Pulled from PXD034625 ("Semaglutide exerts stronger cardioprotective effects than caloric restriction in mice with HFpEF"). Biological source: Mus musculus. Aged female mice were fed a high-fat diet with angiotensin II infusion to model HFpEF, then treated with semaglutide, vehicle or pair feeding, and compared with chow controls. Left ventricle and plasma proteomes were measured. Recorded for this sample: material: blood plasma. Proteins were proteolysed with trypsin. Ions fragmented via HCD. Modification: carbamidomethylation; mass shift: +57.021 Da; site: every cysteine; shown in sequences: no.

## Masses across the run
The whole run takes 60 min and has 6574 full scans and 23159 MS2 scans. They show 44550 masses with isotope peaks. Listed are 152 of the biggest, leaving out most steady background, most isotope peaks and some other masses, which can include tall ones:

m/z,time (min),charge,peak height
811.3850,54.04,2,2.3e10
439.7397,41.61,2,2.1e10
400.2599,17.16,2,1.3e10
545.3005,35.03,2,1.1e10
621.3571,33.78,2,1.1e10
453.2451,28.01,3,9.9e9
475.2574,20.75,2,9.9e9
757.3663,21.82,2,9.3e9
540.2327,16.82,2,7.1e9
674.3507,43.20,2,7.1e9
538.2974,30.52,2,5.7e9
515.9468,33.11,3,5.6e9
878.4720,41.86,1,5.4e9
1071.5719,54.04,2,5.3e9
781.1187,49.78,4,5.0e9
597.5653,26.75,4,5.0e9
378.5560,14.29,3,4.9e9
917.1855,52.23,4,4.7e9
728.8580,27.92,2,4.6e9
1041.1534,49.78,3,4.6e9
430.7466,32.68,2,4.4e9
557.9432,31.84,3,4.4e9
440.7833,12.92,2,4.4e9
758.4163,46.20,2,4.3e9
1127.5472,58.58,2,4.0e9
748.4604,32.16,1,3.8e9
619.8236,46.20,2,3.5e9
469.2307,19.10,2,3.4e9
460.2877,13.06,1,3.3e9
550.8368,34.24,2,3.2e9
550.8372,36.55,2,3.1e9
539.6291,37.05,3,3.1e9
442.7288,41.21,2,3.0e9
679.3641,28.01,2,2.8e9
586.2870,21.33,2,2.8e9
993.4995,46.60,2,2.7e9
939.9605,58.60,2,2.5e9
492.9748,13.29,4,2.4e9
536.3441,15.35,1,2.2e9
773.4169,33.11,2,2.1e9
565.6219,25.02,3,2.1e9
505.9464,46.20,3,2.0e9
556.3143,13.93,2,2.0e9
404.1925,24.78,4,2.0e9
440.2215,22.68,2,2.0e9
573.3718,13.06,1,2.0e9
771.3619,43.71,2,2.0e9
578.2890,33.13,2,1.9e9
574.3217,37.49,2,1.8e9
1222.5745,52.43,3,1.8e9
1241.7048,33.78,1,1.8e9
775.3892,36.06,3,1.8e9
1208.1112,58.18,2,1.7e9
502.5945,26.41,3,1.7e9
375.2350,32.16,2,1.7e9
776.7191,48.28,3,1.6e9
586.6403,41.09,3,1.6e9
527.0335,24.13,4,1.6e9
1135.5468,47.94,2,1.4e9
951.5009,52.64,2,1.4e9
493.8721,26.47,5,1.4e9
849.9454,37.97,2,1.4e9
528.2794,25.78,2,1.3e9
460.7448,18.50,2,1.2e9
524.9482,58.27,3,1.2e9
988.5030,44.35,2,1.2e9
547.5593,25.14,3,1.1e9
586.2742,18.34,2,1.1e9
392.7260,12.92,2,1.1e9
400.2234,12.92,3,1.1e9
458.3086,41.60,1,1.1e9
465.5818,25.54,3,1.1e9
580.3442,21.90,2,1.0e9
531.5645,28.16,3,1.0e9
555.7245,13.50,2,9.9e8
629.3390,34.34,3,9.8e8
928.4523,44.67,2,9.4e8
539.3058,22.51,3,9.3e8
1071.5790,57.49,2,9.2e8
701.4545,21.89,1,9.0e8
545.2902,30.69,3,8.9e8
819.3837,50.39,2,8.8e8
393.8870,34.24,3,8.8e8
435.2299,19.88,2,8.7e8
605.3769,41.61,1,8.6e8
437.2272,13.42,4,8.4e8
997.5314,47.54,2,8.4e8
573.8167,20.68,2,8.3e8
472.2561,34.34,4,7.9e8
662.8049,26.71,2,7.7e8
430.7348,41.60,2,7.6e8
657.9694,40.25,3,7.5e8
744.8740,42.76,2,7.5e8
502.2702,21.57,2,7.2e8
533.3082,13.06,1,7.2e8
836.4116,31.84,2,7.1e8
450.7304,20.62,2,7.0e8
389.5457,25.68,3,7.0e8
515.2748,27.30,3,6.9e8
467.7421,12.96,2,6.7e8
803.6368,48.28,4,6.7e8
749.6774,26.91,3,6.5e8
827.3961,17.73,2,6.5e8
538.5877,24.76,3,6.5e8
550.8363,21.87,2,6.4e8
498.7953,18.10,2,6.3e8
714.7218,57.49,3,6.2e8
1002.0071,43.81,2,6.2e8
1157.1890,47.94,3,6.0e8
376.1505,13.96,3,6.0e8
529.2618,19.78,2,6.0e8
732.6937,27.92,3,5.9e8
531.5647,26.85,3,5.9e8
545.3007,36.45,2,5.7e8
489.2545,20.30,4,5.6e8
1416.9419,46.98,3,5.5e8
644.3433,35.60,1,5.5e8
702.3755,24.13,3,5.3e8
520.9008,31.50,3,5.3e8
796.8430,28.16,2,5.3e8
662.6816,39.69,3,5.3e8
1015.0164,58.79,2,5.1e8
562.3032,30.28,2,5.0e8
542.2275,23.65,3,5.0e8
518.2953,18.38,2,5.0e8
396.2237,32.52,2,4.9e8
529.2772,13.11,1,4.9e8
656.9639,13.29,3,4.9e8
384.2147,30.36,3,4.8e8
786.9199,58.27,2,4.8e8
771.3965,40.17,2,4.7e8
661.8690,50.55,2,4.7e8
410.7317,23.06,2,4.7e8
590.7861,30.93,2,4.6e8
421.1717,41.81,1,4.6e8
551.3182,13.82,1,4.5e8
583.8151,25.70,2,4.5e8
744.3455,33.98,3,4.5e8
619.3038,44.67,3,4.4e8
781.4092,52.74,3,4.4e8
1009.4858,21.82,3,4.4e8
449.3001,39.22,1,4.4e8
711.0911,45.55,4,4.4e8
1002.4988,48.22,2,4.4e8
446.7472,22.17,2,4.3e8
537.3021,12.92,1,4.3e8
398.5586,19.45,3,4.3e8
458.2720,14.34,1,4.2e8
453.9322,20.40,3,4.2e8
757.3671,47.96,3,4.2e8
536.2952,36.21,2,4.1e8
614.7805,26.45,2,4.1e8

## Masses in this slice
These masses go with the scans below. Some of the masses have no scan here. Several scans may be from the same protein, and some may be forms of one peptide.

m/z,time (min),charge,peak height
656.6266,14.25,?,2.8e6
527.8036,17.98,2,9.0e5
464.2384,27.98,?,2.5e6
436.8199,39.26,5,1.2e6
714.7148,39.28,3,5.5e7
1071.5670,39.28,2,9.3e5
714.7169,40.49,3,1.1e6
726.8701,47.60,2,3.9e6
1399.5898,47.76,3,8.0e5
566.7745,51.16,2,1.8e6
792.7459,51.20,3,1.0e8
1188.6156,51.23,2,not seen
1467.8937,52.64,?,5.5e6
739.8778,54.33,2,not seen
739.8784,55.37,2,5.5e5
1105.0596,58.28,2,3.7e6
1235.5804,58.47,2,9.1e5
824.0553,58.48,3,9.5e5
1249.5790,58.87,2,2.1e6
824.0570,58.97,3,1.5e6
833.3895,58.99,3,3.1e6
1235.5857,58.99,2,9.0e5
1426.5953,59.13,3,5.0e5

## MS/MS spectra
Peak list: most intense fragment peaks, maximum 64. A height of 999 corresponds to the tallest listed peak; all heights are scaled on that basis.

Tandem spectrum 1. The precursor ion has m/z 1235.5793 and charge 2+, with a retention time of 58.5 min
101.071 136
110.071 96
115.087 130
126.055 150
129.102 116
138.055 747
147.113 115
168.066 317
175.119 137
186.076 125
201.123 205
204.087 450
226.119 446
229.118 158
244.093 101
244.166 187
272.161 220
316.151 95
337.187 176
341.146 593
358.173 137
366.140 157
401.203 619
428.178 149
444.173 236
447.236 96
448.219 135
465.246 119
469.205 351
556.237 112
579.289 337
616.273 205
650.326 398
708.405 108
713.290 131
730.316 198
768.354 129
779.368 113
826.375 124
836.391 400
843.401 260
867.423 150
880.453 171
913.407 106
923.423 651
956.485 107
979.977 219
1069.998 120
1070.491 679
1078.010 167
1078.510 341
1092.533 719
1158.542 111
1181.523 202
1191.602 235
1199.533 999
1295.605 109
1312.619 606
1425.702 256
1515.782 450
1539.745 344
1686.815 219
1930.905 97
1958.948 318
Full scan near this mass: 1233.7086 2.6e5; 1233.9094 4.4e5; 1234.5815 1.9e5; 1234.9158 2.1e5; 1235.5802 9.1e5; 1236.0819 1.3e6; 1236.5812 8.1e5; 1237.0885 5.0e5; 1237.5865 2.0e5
Candidates:
* DLSPQDQFNLIEFSGEANQW[+3.9949]K [probable]
Source protein: Inter alpha-trypsin inhibitor, heavy chain 4 (Itih4, A6X935)
Peak assignments:
101.071,imm Q
129.102,y(1)-H2O+
147.113,y(1)+
201.123,a(2)+
226.119,internal-PQ
229.118,b(2)+
244.093,internal-QD
316.151,b(3)+
337.187,y(2)+
341.146,internal-PQD
428.178,internal-SPQD
447.236,y(3)-H2O+
448.219,y(3)-NH3+
465.246,y(3)+
469.205,internal-PQDQ
579.289,y(4)+
616.273,internal-PQDQF
650.326,y(5)+
730.316,internal-PQDQFN
779.368,y(6)+
836.391,y(7)+
913.407,b(8)-H2O+
923.423,y(8)+
1070.491,y(9)+
1078.010,y(18)++
1078.510,y(18)++ isotope
1158.542,b(10)+
1181.523,y(10)-H2O+
1199.533,y(10)+
1312.619,y(11)+
1425.702,y(12)+
1539.745,y(13)+
1686.815,y(14)+

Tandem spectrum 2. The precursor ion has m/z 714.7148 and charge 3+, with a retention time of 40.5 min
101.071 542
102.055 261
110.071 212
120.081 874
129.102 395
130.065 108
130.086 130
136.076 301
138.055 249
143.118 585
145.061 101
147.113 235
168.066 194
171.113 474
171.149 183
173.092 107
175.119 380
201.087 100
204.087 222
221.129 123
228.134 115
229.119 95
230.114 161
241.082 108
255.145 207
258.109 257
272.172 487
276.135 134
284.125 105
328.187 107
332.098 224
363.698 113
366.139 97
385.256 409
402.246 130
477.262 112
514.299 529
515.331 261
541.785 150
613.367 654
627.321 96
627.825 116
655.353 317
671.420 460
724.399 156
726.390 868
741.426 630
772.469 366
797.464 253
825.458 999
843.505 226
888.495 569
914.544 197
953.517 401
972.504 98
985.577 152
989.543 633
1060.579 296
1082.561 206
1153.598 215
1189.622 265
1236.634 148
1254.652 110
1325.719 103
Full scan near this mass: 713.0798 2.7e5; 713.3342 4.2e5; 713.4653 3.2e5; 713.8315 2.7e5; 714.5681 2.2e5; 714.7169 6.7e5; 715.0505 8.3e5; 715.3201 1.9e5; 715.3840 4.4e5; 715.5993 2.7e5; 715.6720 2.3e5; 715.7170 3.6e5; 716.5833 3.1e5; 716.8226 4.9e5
Candidates:
* VVNRADAVQEATFQVELPR [secure]
Source protein: Inter alpha-trypsin inhibitor, heavy chain 4 (Itih4, A6X935)
Peak assignments:
101.071,imm Q
102.055,imm E
120.081,imm F
143.118,internal-AV-CO
171.113,internal-AV
171.149,a(2)+
173.092,internal-AT
175.119,y(1)+
201.087,internal-EA
228.134,internal-VQ
229.119,internal-VE
230.114,internal-QE-CO
255.145,y(2)-NH3+
258.109,internal-QE
272.172,y(2)+
276.135,internal-FQ
363.698,b(7)++
385.256,y(3)+
477.262,b(9)++
514.299,y(4)+
541.785,b(10)++
613.367,y(5)+
627.825,b(12)++
655.353,b(6)+
724.399,y(6)-NH3+
726.390,b(7)+
741.426,y(6)+
797.464,a(8)+
825.458,b(8)+
888.495,y(7)+
953.517,b(9)+
972.504,y(17)++
989.543,y(8)+
1060.579,y(9)+
1082.561,b(10)+
1153.598,b(11)+
1189.622,y(10)+
1236.634,b(12)-H2O+
1254.652,b(12)+

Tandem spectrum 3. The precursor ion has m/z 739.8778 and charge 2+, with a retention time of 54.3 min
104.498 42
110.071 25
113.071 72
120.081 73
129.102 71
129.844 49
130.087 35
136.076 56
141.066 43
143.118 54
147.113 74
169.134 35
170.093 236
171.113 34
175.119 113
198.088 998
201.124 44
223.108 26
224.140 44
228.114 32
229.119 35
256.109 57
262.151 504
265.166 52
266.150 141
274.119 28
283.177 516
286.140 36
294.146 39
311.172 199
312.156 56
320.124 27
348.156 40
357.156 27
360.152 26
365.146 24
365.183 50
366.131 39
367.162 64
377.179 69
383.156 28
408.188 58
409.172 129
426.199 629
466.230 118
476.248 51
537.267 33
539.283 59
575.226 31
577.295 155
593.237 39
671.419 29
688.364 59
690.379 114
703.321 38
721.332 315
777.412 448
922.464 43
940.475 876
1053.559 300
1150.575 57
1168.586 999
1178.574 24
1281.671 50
Candidates:
* [+26.0157]-NGIDIYSLTVDSR [favoured]
Source protein: Inter alpha-trypsin inhibitor, heavy chain 4 (Itih4, A6X935), if the peptide is right
Peak assignments:
113.071,a(1)+
136.076,imm Y
141.066,b(1)+
143.118,internal-GI-CO
170.093,a(2)+
171.113,internal-GI
175.119,y(1)+
198.088,b(2)+
201.124,internal-SL
229.119,internal-ID
262.151,y(2)+
283.177,a(3)+
286.140,internal-GID
294.146,b(3)-NH3+
311.172,b(3)+
360.152,y(3)-NH3+
377.179,y(3)+
408.188,b(4)-H2O+
409.172,b(4)-NH3+
426.199,b(4)+
476.248,y(4)+
539.283,b(5)+
577.295,y(5)+
690.379,y(6)+
777.412,y(7)+
922.464,y(8)-H2O+
940.475,y(8)+
1053.559,y(9)+
1150.575,y(10)-H2O+
1168.586,y(10)+
1281.671,y(11)+

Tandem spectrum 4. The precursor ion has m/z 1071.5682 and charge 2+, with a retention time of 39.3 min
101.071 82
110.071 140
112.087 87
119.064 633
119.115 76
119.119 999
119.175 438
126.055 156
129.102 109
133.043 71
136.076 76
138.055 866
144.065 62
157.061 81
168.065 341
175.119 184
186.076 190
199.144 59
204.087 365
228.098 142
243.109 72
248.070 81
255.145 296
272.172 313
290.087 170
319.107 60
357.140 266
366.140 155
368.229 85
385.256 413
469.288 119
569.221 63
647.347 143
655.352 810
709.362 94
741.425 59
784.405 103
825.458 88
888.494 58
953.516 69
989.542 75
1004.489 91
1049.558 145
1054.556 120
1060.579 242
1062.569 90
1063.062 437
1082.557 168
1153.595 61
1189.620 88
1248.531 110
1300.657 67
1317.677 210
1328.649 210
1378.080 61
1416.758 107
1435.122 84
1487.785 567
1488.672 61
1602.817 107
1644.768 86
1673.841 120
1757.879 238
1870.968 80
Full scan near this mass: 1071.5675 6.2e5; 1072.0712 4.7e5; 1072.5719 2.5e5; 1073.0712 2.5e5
The same neutral mass as scan 2, at another charge. Shared peaks include scan 2's y(1)+, y(2)+, y(3)+, y(6)+, y(7)+, y(8)+, y(9)+ and y(10)+.
Candidates:
* VVNRADAVQEATFQVELPR [secure]
Source protein: Inter alpha-trypsin inhibitor, heavy chain 4 (Itih4, A6X935)
Peak assignments:
101.071,imm Q
112.087,imm R-NH3
175.119,y(1)+
199.144,b(2)+
255.145,y(2)-NH3+
272.172,y(2)+
368.229,y(3)-NH3+
385.256,y(3)+
469.288,b(4)+
655.352,b(6)+
709.362,b(7)-NH3+
741.425,y(6)+
825.458,b(8)+
888.494,y(7)+
953.516,b(9)+
989.542,y(8)+
1060.579,y(9)+
1062.569,precursor-H2O++
1063.062,precursor-NH3++
1082.557,b(10)+
1153.595,b(11)+
1189.620,y(10)+
1300.657,y(11)-NH3+
1317.677,y(11)+
1416.758,y(12)+
1487.785,y(13)+
1602.817,y(14)+
1673.841,y(15)+
1757.879,b(16)+
1870.968,b(17)+

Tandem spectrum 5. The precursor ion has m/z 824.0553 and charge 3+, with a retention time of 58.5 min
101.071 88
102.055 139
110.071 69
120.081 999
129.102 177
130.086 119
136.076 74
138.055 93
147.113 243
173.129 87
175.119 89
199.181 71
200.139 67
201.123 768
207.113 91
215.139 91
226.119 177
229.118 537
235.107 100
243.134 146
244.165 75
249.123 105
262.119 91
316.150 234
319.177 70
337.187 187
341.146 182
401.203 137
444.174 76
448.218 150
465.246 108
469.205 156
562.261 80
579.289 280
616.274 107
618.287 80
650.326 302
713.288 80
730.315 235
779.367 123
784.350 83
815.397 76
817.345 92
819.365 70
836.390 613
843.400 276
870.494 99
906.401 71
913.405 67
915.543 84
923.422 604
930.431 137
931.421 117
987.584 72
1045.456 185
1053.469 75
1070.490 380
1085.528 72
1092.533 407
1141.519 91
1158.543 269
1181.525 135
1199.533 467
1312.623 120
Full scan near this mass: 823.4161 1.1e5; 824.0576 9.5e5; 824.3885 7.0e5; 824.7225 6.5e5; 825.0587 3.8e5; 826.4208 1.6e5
The same neutral mass as scan 1, in a different charge state and at about the same time. The peaks in common include scan 1's y(4)+, y(5)+, y(6)+, y(7)+, y(8)+, y(9)+, y(10)+ and y(11)+.
Candidates:
* DLSPQDQFNLIEFSGEANQW[+3.9949]K [probable]
Source protein: Inter alpha-trypsin inhibitor, heavy chain 4 (Itih4, A6X935)
Peak assignments:
101.071,imm Q
102.055,imm E
120.081,imm F
129.102,y(1)-H2O+
130.086,y(1)-NH3+
147.113,y(1)+
201.123,a(2)+
207.113,internal-FS-CO
215.139,internal-IE-CO
226.119,internal-PQ
229.118,b(2)+
235.107,internal-FS
243.134,internal-IE
262.119,internal-FN
316.150,b(3)+
319.177,y(2)-H2O+
337.187,y(2)+
341.146,internal-PQD
448.218,y(3)-NH3+
465.246,y(3)+
469.205,internal-PQDQ
562.261,y(4)-NH3+
579.289,y(4)+
616.274,internal-PQDQF
650.326,y(5)+
730.315,internal-PQDQFN
779.367,y(6)+
784.350,b(7)+
819.365,y(7)-NH3+
836.390,y(7)+
906.401,y(8)-NH3+
913.405,b(8)-H2O+
923.422,y(8)+
931.421,b(8)+
1045.456,b(9)+
1053.469,y(9)-NH3+
1070.490,y(9)+
1141.519,b(10)-NH3+
1158.543,b(10)+
1181.525,y(10)-H2O+
1199.533,y(10)+
1312.623,y(11)+

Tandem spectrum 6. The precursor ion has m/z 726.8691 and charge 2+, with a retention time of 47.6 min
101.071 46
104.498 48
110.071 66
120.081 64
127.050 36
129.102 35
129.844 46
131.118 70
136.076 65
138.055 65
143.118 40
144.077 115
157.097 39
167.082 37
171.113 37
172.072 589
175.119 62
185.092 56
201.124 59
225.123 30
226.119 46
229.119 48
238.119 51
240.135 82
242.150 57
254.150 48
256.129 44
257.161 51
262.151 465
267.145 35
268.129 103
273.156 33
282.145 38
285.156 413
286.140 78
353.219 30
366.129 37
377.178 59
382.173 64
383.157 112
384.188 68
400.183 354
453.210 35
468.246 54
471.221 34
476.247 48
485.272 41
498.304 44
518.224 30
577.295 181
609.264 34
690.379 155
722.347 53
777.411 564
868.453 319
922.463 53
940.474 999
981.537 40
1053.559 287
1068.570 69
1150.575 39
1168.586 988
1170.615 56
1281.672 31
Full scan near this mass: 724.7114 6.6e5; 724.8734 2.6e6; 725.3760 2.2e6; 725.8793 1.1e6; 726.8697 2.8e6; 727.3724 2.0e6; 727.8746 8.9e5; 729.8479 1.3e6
Candidates:
* NGIDIYSLTVDSR [secure]
Source protein: Inter alpha-trypsin inhibitor, heavy chain 4 (Itih4, A6X935)
Peak assignments:
136.076,imm Y
143.118,internal-GI-CO
144.077,a(2)+
171.113,internal-GI
172.072,b(2)+
175.119,y(1)+
201.124,internal-SL
229.119,internal-ID
257.161,a(3)+
262.151,y(2)+
267.145,b(3)-H2O+
268.129,b(3)-NH3+
285.156,b(3)+
286.140,internal-GID
377.178,y(3)+
382.173,b(4)-H2O+
383.157,b(4)-NH3+
400.183,b(4)+
476.247,y(4)+
577.295,y(5)+
690.379,y(6)+
777.411,y(7)+
922.463,y(8)-H2O+
940.474,y(8)+
1053.559,y(9)+
1150.575,y(10)-H2O+
1168.586,y(10)+
1281.672,y(11)+

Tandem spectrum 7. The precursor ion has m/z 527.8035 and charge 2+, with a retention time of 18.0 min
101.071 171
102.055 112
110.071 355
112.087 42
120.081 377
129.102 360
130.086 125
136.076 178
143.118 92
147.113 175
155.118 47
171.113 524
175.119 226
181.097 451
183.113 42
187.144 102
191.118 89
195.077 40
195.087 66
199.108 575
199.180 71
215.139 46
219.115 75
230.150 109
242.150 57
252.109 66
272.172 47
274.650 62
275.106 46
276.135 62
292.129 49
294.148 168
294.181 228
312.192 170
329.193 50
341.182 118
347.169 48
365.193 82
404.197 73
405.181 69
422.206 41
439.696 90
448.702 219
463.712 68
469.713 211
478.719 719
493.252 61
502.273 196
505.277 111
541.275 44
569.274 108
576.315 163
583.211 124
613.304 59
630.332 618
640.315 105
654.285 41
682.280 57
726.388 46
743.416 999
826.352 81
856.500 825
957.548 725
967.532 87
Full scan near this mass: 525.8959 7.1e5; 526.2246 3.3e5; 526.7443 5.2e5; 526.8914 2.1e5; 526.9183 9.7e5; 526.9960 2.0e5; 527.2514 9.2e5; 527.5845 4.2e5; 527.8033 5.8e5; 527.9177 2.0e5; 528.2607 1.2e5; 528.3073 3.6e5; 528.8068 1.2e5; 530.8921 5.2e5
Candidates:
* PTIIQNNVR [secure]
Source protein: Inter alpha-trypsin inhibitor, heavy chain 4 (Itih4, A6X935)
Peak assignments:
101.071,imm Q
112.087,imm R-NH3
171.113,a(2)+
175.119,y(1)+
181.097,b(2)-H2O+
187.144,internal-TI-CO
199.108,b(2)+
215.139,internal-TI
242.150,internal-IQ
294.181,b(3)-H2O+
312.192,b(3)+
502.273,y(4)+
613.304,y(5)-NH3+
630.332,y(5)+
726.388,y(6)-NH3+
743.416,y(6)+
856.500,y(7)+
957.548,y(8)+

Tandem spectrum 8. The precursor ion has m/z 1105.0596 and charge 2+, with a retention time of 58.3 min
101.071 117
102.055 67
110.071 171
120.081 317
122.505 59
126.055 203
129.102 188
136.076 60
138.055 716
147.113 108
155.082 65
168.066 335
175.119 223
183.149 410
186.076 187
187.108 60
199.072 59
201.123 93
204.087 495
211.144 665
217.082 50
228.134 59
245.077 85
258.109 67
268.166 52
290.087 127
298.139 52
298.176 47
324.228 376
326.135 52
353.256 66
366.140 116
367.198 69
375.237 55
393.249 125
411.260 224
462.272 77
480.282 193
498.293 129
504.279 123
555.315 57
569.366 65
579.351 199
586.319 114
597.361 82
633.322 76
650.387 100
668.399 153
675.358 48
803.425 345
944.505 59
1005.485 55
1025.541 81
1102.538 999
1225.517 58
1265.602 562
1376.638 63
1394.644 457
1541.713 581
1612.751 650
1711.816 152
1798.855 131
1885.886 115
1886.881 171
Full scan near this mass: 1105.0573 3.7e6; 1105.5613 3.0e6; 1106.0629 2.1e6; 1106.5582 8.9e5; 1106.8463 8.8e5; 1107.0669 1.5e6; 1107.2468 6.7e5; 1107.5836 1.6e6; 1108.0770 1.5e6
Candidates:
* PLLSSVAFEYPSDAVEEVTR [secure]
Source protein: Inter alpha-trypsin inhibitor, heavy chain 4 (Itih4, A6X935)
Peak assignments:
102.055,imm E
120.081,imm F
136.076,imm Y
175.119,y(1)+
183.149,a(2)+
187.108,internal-SV
201.123,internal-LS
211.144,b(2)+
324.228,b(3)+
375.237,y(3)+
393.249,b(4)-H2O+
411.260,b(4)+
480.282,b(5)-H2O+
498.293,b(5)+
504.279,y(4)+
569.366,a(6)+
579.351,b(6)-H2O+
597.361,b(6)+
633.322,y(5)+
650.387,b(7)-H2O+
668.399,b(7)+
803.425,y(7)+
944.505,b(9)+
1005.485,y(9)+
1102.538,y(10)+
1265.602,y(11)+
1376.638,y(12)-H2O+
1394.644,y(12)+
1541.713,y(13)+
1612.751,y(14)+
1711.816,y(15)+
1798.855,y(16)+
1885.886,y(17)+
1886.881,y(17)+ isotope

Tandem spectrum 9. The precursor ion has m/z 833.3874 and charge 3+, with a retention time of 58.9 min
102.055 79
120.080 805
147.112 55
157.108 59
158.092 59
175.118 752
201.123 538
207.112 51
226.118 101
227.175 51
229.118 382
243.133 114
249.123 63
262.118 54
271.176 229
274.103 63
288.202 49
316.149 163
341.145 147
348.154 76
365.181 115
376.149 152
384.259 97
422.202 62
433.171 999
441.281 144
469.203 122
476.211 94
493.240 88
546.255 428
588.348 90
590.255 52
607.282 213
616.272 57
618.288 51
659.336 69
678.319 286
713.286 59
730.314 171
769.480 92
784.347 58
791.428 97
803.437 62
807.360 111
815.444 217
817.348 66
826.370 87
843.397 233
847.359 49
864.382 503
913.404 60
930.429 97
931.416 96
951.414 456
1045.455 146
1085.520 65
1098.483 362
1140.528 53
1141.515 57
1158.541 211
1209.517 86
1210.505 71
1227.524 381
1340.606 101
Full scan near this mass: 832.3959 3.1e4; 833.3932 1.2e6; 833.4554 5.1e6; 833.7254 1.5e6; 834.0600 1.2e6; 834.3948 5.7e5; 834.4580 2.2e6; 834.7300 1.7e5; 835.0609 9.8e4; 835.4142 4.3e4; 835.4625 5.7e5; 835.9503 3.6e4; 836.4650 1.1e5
Against scan 5, the neutral mass is about 28.00 Da heavier. Recurring here: scan 5's b(2)+, b(3)+, b(7)+, b(8)+, b(9)+, b(10)+ and y(1)+. Moved by the same mass: scan 5's y(2)+ to 365.181, y(3)+ to 493.240, y(4)+ to 607.282, y(5)+ to 678.319, y(6)+ to 807.360.
Candidates:
* DLSPQDQFNLIEFSGEANQW[+31.9898]K [probable]
Source protein: Inter alpha-trypsin inhibitor, heavy chain 4 (Itih4, A6X935)
Peak assignments:
102.055,imm E
120.080,imm F
147.112,y(1)+
201.123,a(2)+
226.118,internal-PQ
227.175,internal-LI
229.118,b(2)+
243.133,internal-IE
262.118,internal-FN
274.103,internal-SGE
316.149,b(3)+
341.145,internal-PQD
348.154,y(2)-NH3+
365.181,y(2)+
469.203,internal-PQDQ
476.211,y(8)++
493.240,y(3)+
590.255,y(4)-NH3+
607.282,y(4)+
616.272,internal-PQDQF
678.319,y(5)+
730.314,internal-PQDQFN
784.347,b(7)+
807.360,y(6)+
847.359,y(7)-NH3+
864.382,y(7)+
913.404,b(8)-H2O+
931.416,b(8)+
951.414,y(8)+
1045.455,b(9)+
1098.483,y(9)+
1140.528,b(10)-H2O+
1141.515,b(10)-NH3+
1158.541,b(10)+
1209.517,y(10)-H2O+
1210.505,y(10)-NH3+
1227.524,y(10)+
1340.606,y(11)+

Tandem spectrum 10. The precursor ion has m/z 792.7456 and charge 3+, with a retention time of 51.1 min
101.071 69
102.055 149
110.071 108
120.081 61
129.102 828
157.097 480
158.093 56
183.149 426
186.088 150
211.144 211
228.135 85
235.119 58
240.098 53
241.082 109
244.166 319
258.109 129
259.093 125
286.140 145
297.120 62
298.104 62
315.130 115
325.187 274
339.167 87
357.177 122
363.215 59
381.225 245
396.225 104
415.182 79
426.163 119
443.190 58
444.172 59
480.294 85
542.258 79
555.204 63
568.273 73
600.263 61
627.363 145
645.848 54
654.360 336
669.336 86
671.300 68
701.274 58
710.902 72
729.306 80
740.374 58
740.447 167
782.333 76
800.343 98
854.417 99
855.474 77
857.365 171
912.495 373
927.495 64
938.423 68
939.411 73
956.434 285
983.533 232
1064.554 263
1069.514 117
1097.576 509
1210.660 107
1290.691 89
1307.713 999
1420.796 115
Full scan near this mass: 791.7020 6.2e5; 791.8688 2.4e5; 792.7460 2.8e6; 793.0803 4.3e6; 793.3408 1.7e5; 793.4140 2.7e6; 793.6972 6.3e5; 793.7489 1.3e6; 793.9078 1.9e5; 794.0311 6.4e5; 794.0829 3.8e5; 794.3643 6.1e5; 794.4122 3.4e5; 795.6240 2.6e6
Candidates:
* GVEEGQEQVIPINAGDLFVHPK [secure]
Source protein: Chymotrypsin-like elastase family member 3B (Cela3b, Q9CQ52)
Peak assignments:
101.071,imm Q
102.055,imm E
110.071,imm H
120.081,imm F
129.102,a(2)+
157.097,b(2)+
158.093,internal-GQ-CO
183.149,internal-IP-CO
186.088,internal-GQ
211.144,internal-IP
228.135,internal-QV
235.119,internal-HP
240.098,internal-QE-H2O
241.082,internal-EE-H2O
244.166,y(2)+
258.109,internal-QE
259.093,internal-EE
286.140,b(3)+
297.120,internal-EGQ-H2O
315.130,internal-EGQ
325.187,internal-PIN
339.167,internal-EQV-H2O
357.177,internal-EQV
363.215,y(3)-H2O+
381.225,y(3)+
396.225,internal-PINA
415.182,b(4)+
443.190,internal-GQEQ
444.172,internal-EEGQ
480.294,y(4)+
568.273,internal-PINAGD
600.263,b(6)+
627.363,y(5)+
645.848,y(12)-NH3++
654.360,y(12)++
710.902,y(13)++
729.306,b(7)+
740.447,y(6)+
855.474,y(7)+
857.365,b(8)+
912.495,y(8)+
938.423,b(9)-H2O+
939.411,b(9)-NH3+
956.434,b(9)+
983.533,y(9)+
1069.514,b(10)+
1097.576,y(10)+
1210.660,y(11)+
1290.691,y(12)-NH3+
1307.713,y(12)+
1420.796,y(13)+

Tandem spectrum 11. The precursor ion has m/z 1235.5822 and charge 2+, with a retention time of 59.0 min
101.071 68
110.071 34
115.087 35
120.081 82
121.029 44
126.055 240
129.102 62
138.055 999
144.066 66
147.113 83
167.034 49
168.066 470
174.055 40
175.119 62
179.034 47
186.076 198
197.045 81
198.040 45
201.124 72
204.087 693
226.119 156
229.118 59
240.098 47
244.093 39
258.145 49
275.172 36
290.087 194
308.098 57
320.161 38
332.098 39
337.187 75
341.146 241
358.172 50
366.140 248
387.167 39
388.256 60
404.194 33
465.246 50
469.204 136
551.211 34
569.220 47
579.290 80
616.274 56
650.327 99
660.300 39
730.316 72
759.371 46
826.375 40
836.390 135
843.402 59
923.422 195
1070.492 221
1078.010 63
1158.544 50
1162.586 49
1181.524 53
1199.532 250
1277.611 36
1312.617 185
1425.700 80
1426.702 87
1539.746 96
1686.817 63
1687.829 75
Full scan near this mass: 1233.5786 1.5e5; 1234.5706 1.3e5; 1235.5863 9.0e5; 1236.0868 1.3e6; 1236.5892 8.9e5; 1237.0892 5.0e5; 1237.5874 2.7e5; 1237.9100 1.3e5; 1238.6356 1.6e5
Same neutral mass as scan 5, at another charge. The peaks in common include that scan's y(3)+, y(4)+, y(5)+, y(7)+, y(8)+, y(9)+, y(10)+ and y(11)+.
Candidates:
* DLSPQDQFNLIEFSGEANQW[+3.9949]K [probable]
Source protein: Inter alpha-trypsin inhibitor, heavy chain 4 (Itih4, A6X935)
Peak assignments:
101.071,imm Q
120.081,imm F
129.102,y(1)-H2O+
147.113,y(1)+
201.124,a(2)+
229.118,b(2)+
320.161,y(2)-NH3+
337.187,y(2)+
341.146,internal-PQD
465.246,y(3)+
469.204,internal-PQDQ
579.290,y(4)+
616.274,internal-PQDQF
650.327,y(5)+
730.316,internal-PQDQFN
836.390,y(7)+
923.422,y(8)+
1070.492,y(9)+
1078.010,y(18)++
1158.544,b(10)+
1181.524,y(10)-H2O+
1199.532,y(10)+
1312.617,y(11)+
1425.700,y(12)+
1426.702,y(12)+ isotope
1539.746,y(13)+
1686.817,y(14)+
1687.829,y(14)+ isotope

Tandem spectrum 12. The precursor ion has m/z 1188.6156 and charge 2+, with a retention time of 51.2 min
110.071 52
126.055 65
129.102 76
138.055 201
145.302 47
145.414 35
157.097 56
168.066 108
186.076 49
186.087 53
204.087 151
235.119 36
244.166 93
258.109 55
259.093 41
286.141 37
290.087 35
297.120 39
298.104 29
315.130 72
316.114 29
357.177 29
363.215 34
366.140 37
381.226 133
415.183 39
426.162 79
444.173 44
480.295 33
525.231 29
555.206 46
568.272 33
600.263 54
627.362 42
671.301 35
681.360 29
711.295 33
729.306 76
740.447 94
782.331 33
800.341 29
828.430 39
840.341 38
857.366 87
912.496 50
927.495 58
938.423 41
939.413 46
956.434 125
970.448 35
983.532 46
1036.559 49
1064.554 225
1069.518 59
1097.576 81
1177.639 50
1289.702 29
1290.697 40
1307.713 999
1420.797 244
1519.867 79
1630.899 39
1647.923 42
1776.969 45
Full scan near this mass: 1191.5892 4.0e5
The same neutral mass as scan 10, at another charge and at about the same time. The peaks in common include that scan's y(4)+, y(5)+, y(6)+, y(8)+, y(9)+, y(10)+, y(12)+ and y(13)+.
Candidates:
* GVEEGQEQVIPINAGDLFVHPK [secure]
Source protein: Chymotrypsin-like elastase family member 3B (Cela3b, Q9CQ52)
Peak assignments:
110.071,imm H
129.102,a(2)+
157.097,b(2)+
186.087,internal-GQ
235.119,internal-HP
244.166,y(2)+
258.109,internal-QE
259.093,internal-EE
286.141,b(3)+
297.120,internal-EGQ-H2O
298.104,internal-EEG-H2O
315.130,internal-EGQ
316.114,internal-EEG
357.177,internal-EQV
363.215,y(3)-H2O+
381.226,y(3)+
415.183,b(4)+
444.173,internal-EEGQ
480.295,y(4)+
568.272,internal-PINAGD
600.263,b(6)+
627.362,y(5)+
711.295,b(7)-H2O+
729.306,b(7)+
740.447,y(6)+
840.341,b(8)-NH3+
857.366,b(8)+
912.496,y(8)+
938.423,b(9)-H2O+
939.413,b(9)-NH3+
956.434,b(9)+
983.532,y(9)+
1069.518,b(10)+
1097.576,y(10)+
1289.702,y(12)-H2O+
1290.697,y(12)-NH3+
1307.713,y(12)+
1420.797,y(13)+
1519.867,y(14)+
1630.899,y(15)-NH3+
1647.923,y(15)+
1776.969,y(16)+

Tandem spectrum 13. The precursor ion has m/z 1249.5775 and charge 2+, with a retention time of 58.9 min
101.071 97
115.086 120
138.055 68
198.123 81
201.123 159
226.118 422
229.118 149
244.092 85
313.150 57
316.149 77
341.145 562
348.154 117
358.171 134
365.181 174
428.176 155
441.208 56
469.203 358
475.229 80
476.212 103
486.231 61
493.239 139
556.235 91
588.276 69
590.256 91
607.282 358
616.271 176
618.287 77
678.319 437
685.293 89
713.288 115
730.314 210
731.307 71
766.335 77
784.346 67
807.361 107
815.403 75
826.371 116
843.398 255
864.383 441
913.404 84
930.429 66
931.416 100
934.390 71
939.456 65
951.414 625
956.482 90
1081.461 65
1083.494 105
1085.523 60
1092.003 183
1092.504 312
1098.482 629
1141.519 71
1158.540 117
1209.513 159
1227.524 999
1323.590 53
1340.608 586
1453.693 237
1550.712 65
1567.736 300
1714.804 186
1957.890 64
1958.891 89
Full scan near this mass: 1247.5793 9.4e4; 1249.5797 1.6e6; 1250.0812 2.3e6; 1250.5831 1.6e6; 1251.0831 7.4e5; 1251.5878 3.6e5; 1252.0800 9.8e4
Same neutral mass as scan 9, at another charge and at about the same time. Recurring here: that scan's y(4)+, y(5)+, y(6)+, y(7)+, y(8)+, y(9)+, y(10)+ and y(11)+.
Candidates:
* DLSPQDQFNLIEFSGEANQW[+31.9898]K [probable]
Source protein: Inter alpha-trypsin inhibitor, heavy chain 4 (Itih4, A6X935)
Peak assignments:
101.071,imm Q
198.123,internal-PQ-CO
201.123,a(2)+
226.118,internal-PQ
229.118,b(2)+
244.092,internal-QD
313.150,internal-SPQ
316.149,b(3)+
341.145,internal-PQD
348.154,y(2)-NH3+
365.181,y(2)+
428.176,internal-SPQD
469.203,internal-PQDQ
475.229,y(3)-H2O+
476.212,y(3)-NH3+
493.239,y(3)+
590.256,y(4)-NH3+
607.282,y(4)+
616.271,internal-PQDQF
678.319,y(5)+
730.314,internal-PQDQFN
766.335,b(7)-H2O+
784.346,b(7)+
807.361,y(6)+
864.383,y(7)+
913.404,b(8)-H2O+
931.416,b(8)+
934.390,y(8)-NH3+
951.414,y(8)+
1081.461,y(9)-NH3+
1083.494,y(18)-NH3++
1092.003,y(18)++
1092.504,y(18)++ isotope
1098.482,y(9)+
1141.519,b(10)-NH3+
1158.540,b(10)+
1209.513,y(10)-H2O+
1227.524,y(10)+
1323.590,y(11)-NH3+
1340.608,y(11)+
1453.693,y(12)+
1550.712,y(13)-NH3+
1567.736,y(13)+
1714.804,y(14)+
1957.890,y(16)+
1958.891,y(16)+ isotope

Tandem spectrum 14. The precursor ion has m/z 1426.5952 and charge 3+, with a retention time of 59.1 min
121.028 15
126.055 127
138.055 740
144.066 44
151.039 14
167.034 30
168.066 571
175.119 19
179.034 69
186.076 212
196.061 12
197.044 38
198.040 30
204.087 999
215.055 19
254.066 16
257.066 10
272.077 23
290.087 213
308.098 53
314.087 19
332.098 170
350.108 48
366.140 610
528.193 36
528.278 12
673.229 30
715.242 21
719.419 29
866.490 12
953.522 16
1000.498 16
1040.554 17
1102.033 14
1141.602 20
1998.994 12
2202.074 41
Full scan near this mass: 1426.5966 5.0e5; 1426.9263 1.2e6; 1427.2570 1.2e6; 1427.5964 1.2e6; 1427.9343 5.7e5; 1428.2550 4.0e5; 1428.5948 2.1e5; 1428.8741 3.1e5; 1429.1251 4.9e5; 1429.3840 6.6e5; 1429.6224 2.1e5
Candidates:
* ASQQLSN[+2277.7888]ETSSFGFNLLR isolated at M+1 [probable]
Source protein: Protein Z-dependent protease inhibitor (Serpina10, Q8R121)
Peak assignments:
138.055,HexNAc fragment
144.066,HexNAc fragment
168.066,HexNAc-2H2O
175.119,y(1)+
186.076,HexNAc-H2O
204.087,HexNAc
290.087,NeuGc-H2O
308.098,NeuGc
366.140,HexHexNAc
528.193,Hex2HexNAc
528.278,b(5)+
719.419,y(6)+
866.490,y(7)+
953.522,y(8)+
1040.554,y(9)+
1141.602,y(10)+
1998.994,Y0+
2202.074,Y1+

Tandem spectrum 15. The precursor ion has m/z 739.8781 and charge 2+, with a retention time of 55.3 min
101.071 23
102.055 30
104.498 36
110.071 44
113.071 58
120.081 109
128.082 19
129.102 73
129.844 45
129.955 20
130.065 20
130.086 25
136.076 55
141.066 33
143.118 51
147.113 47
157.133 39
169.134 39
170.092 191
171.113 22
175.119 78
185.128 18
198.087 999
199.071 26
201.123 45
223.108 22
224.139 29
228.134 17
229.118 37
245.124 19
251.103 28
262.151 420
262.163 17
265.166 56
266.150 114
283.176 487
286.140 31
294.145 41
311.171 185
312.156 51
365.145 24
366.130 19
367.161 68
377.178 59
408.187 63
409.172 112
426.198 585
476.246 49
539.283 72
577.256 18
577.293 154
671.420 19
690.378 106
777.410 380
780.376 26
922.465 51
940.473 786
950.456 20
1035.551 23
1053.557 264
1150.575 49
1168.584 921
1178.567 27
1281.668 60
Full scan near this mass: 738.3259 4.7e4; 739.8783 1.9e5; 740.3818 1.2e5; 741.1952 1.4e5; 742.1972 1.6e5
Compared with scan 6, the neutral mass is about 26.02 Da heavier. The peaks in common include scan 6's y(4)+, y(5)+, y(6)+, y(7)+, y(8)+, y(9)+, y(10)+ and y(11)+. Moved by the same mass: scan 6's b(2)+ to 198.087, b(3)+ to 311.171, b(4)+ to 426.198.
Candidates:
* [+26.0157]-NGIDIYSLTVDSR [probable]
Source protein: Inter alpha-trypsin inhibitor, heavy chain 4 (Itih4, A6X935)
Peak assignments:
113.071,a(1)+
136.076,imm Y
141.066,b(1)+
143.118,internal-GI-CO
170.092,a(2)+
171.113,internal-GI
175.119,y(1)+
198.087,b(2)+
201.123,internal-SL
223.108,internal-YS-CO
229.118,internal-ID
245.124,y(2)-NH3+
251.103,internal-YS
262.151,y(2)+
283.176,a(3)+
286.140,internal-GID
294.145,b(3)-NH3+
311.171,b(3)+
377.178,y(3)+
408.187,b(4)-H2O+
409.172,b(4)-NH3+
426.198,b(4)+
476.246,y(4)+
539.283,b(5)+
577.293,y(5)+
690.378,y(6)+
777.410,y(7)+
922.465,y(8)-H2O+
940.473,y(8)+
1035.551,y(9)-H2O+
1053.557,y(9)+
1150.575,y(10)-H2O+
1168.584,y(10)+
1281.668,y(11)+

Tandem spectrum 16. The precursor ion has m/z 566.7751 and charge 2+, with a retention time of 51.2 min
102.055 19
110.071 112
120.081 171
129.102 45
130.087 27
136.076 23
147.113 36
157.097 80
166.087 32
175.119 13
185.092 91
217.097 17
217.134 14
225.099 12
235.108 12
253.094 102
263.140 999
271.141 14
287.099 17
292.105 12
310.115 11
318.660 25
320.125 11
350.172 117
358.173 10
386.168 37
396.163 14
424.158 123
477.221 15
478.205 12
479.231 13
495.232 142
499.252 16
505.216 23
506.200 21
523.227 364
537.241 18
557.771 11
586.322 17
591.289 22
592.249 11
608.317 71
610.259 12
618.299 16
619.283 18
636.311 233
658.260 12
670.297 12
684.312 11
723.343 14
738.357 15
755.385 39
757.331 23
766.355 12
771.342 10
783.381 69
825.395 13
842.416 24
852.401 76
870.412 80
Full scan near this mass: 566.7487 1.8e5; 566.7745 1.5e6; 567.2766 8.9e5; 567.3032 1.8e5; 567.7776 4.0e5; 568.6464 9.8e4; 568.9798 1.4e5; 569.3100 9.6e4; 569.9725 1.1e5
Candidates:
* HDGNVIFSPF [secure]
Source protein: Protein Z-dependent protease inhibitor (Serpina10, Q8R121)
Peak assignments:
110.071,imm H
120.081,imm F
157.097,internal-SP-CO
166.087,y(1)+
185.092,internal-SP
217.097,internal-FS-H2O
225.099,a(2)+
235.108,internal-FS
253.094,b(2)+
263.140,y(2)+
271.141,internal-GNV
287.099,internal-DGN
292.105,b(3)-H2O+
310.115,b(3)+
318.660,b(6)++
350.172,y(3)+
386.168,internal-DGNV
396.163,a(4)+
424.158,b(4)+
479.231,y(4)-H2O+
495.232,a(5)+
505.216,b(5)-H2O+
506.200,b(5)-NH3+
523.227,b(5)+
557.771,precursor-H2O++
608.317,a(6)+
618.299,b(6)-H2O+
619.283,b(6)-NH3+
636.311,b(6)+
755.385,a(7)+
766.355,b(7)-NH3+
783.381,b(7)+
842.416,a(8)+
852.401,b(8)-H2O+
870.412,b(8)+

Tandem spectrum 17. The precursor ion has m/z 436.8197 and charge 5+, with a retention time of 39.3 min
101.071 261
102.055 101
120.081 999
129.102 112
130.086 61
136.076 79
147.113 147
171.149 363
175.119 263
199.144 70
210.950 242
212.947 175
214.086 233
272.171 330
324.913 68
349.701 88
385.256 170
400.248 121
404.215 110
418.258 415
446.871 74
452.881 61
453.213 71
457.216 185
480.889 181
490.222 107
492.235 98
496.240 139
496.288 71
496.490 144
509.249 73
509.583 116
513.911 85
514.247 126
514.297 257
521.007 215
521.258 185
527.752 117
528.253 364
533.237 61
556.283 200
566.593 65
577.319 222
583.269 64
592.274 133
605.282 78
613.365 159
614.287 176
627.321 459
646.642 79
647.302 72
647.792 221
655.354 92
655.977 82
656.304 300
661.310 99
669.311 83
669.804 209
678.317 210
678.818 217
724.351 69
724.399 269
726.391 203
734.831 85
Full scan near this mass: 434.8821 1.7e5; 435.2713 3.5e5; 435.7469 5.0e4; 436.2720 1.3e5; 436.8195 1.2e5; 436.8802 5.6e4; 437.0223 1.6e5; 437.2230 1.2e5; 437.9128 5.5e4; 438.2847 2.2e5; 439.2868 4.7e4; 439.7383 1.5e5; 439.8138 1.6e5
Against scan 2, the neutral mass is about 37.94 Da heavier. The peaks in common include scan 2's b(6)+, b(7)+, y(1)+, y(2)+, y(3)+, y(4)+ and y(5)+.
Candidates:
* VVNRADAVQEATFQVELPR with a calcium ion in place of two protons (+37.947 Da) (unlocalised) [probable]
Source protein: Inter alpha-trypsin inhibitor, heavy chain 4 (Itih4, A6X935)
Peak assignments:
101.071,imm Q
102.055,imm E
120.081,imm F
171.149,a(2)+
175.119,y(1)+
199.144,b(2)+
272.171,y(2)+
385.256,y(3)+
457.216,internal-NRAD
496.288,y(4)-H2O+
514.297,y(4)+
605.282,y(10)-H2O++
613.365,y(5)+
614.287,y(10)++
655.354,b(6)+
669.311,y(11)-H2O++
669.804,y(11)-NH3++
678.317,y(11)++
678.818,y(11)++ isotope
724.399,y(6)-NH3+
726.391,b(7)+

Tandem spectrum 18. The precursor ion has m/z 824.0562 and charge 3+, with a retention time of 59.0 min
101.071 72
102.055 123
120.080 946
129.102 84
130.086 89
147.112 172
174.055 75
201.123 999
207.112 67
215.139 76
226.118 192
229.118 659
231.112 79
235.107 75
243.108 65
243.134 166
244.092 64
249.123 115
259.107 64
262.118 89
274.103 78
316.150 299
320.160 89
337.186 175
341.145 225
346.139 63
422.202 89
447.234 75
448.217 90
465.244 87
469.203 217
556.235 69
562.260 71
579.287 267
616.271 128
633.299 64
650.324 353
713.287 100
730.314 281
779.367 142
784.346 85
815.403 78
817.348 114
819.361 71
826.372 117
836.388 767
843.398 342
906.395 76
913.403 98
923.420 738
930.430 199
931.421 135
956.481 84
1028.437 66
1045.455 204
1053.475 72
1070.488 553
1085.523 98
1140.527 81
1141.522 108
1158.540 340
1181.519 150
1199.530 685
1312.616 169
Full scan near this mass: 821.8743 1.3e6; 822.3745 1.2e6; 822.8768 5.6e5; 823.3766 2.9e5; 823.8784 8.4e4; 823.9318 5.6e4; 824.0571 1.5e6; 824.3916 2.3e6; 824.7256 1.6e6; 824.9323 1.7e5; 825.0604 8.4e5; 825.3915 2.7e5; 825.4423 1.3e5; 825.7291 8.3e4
The same precursor as scan 5 and at about the same time. Recurring here: scan 5's y(4)+, y(5)+, y(6)+, y(7)+, y(8)+, y(9)+, y(10)+ and y(11)+.
Candidates:
* DLSPQDQFNLIEFSGEANQW[+3.9949]K [probable]
Source protein: Inter alpha-trypsin inhibitor, heavy chain 4 (Itih4, A6X935)
Peak assignments:
101.071,imm Q
102.055,imm E
120.080,imm F
129.102,y(1)-H2O+
130.086,y(1)-NH3+
147.112,y(1)+
201.123,a(2)+
207.112,internal-FS-CO
215.139,internal-IE-CO
226.118,internal-PQ
229.118,b(2)+
235.107,internal-FS
243.108,internal-NQ
243.134,internal-IE
244.092,internal-QD
262.118,internal-FN
274.103,internal-SGE
316.150,b(3)+
320.160,y(2)-NH3+
337.186,y(2)+
341.145,internal-PQD
447.234,y(3)-H2O+
448.217,y(3)-NH3+
465.244,y(3)+
469.203,internal-PQDQ
562.260,y(4)-NH3+
579.287,y(4)+
616.271,internal-PQDQF
633.299,y(5)-NH3+
650.324,y(5)+
730.314,internal-PQDQFN
779.367,y(6)+
784.346,b(7)+
819.361,y(7)-NH3+
836.388,y(7)+
906.395,y(8)-NH3+
913.403,b(8)-H2O+
923.420,y(8)+
931.421,b(8)+
1028.437,b(9)-NH3+
1045.455,b(9)+
1070.488,y(9)+
1140.527,b(10)-H2O+
1141.522,b(10)-NH3+
1158.540,b(10)+
1181.519,y(10)-H2O+
1199.530,y(10)+
1312.616,y(11)+

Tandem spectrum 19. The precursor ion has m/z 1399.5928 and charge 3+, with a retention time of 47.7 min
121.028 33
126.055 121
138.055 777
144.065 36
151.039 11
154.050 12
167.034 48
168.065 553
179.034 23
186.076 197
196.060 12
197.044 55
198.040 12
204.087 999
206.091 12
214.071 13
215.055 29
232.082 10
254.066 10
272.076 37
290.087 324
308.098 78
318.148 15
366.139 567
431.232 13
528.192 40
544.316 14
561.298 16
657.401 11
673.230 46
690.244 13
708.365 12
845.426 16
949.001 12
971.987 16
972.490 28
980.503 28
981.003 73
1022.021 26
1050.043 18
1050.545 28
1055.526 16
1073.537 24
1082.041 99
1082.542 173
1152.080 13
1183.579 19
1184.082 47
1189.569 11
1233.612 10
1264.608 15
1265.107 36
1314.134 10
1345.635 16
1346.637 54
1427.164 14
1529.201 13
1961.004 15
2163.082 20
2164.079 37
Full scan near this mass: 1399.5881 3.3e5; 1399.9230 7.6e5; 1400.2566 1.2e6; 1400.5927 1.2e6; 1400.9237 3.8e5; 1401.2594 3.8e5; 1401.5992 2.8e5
Candidates:
* GLM[+15.9949]LLLN[+2236.7623]DTQHFSNNVK [probable]
Source protein: Inter alpha-trypsin inhibitor, heavy chain 4 (Itih4, A6X935)
Peak assignments:
138.055,HexNAc fragment
144.065,HexNAc fragment
168.065,HexNAc-2H2O
186.076,HexNAc-H2O
204.087,HexNAc
290.087,NeuGc-H2O
308.098,NeuGc
318.148,b(3)+
366.139,HexHexNAc
431.232,b(4)+
528.192,Hex2HexNAc
544.316,b(5)+
561.298,y(5)+
657.401,b(6)+
708.365,y(6)+
845.426,y(7)+
980.503,Y0++
1082.041,Y1++
1082.542,Y1++ isotope
1183.579,Y2++
1184.082,Y2++ isotope
1189.569,y(10)+
1264.608,Y3++
1265.107,Y3++ isotope
1345.635,Y4++
2163.082,Y1+
2164.079,Y1+ isotope

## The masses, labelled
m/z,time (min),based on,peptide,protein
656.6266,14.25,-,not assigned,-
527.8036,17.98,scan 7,PTIIQNNVR,Itih4
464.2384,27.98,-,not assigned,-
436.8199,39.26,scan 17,VVNRADAVQEATFQVELPR with a calcium ion in place of two protons (+37.947 Da); the site is not settled,Itih4
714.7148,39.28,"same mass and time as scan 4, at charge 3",VVNRADAVQEATFQVELPR,Itih4
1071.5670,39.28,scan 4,VVNRADAVQEATFQVELPR,Itih4
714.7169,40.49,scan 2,VVNRADAVQEATFQVELPR,Itih4
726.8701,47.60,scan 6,NGIDIYSLTVDSR,Itih4
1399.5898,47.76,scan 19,GLM[+15.9949]LLLN[+2236.7623]DTQHFSNNVK,Itih4
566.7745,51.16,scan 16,HDGNVIFSPF,Serpina10
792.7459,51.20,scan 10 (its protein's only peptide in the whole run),GVEEGQEQVIPINAGDLFVHPK,Cela3b (rests on one peptide)
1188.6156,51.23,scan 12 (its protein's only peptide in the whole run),GVEEGQEQVIPINAGDLFVHPK,Cela3b (rests on one peptide)
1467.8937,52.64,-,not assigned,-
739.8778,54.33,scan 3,[+26.0157]-NGIDIYSLTVDSR (uncertain),"Itih4, if the peptide is right"
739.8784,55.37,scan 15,[+26.0157]-NGIDIYSLTVDSR,Itih4
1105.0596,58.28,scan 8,PLLSSVAFEYPSDAVEEVTR,Itih4
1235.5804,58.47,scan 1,DLSPQDQFNLIEFSGEANQW[+3.9949]K,Itih4
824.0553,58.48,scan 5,DLSPQDQFNLIEFSGEANQW[+3.9949]K,Itih4
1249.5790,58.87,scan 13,DLSPQDQFNLIEFSGEANQW[+31.9898]K,Itih4
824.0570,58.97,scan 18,DLSPQDQFNLIEFSGEANQW[+3.9949]K,Itih4
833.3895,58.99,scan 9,DLSPQDQFNLIEFSGEANQW[+31.9898]K,Itih4
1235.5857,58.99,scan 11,DLSPQDQFNLIEFSGEANQW[+3.9949]K,Itih4
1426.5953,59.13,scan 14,ASQQLSN[+2277.7888]ETSSFGFNLLR isolated at M+1,Serpina10

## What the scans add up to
- Scans 1, 2, 4, 5, 6, 7, 8, 9, 11, 13, 15, 17, 18 and 19: 6 peptides of Inter alpha-trypsin inhibitor, heavy chain 4 (Itih4, A6X935). These scans cover residues 31-43, 57-75, 303-323, 395-403, 460-479 and 868-884 of its 942 residues. Scan 3 may belong here too.
- Scans 14 and 16: 2 peptides of Protein Z-dependent protease inhibitor (Serpina10, Q8R121). These scans cover residues 75-92 and 98-107 of its 448 residues.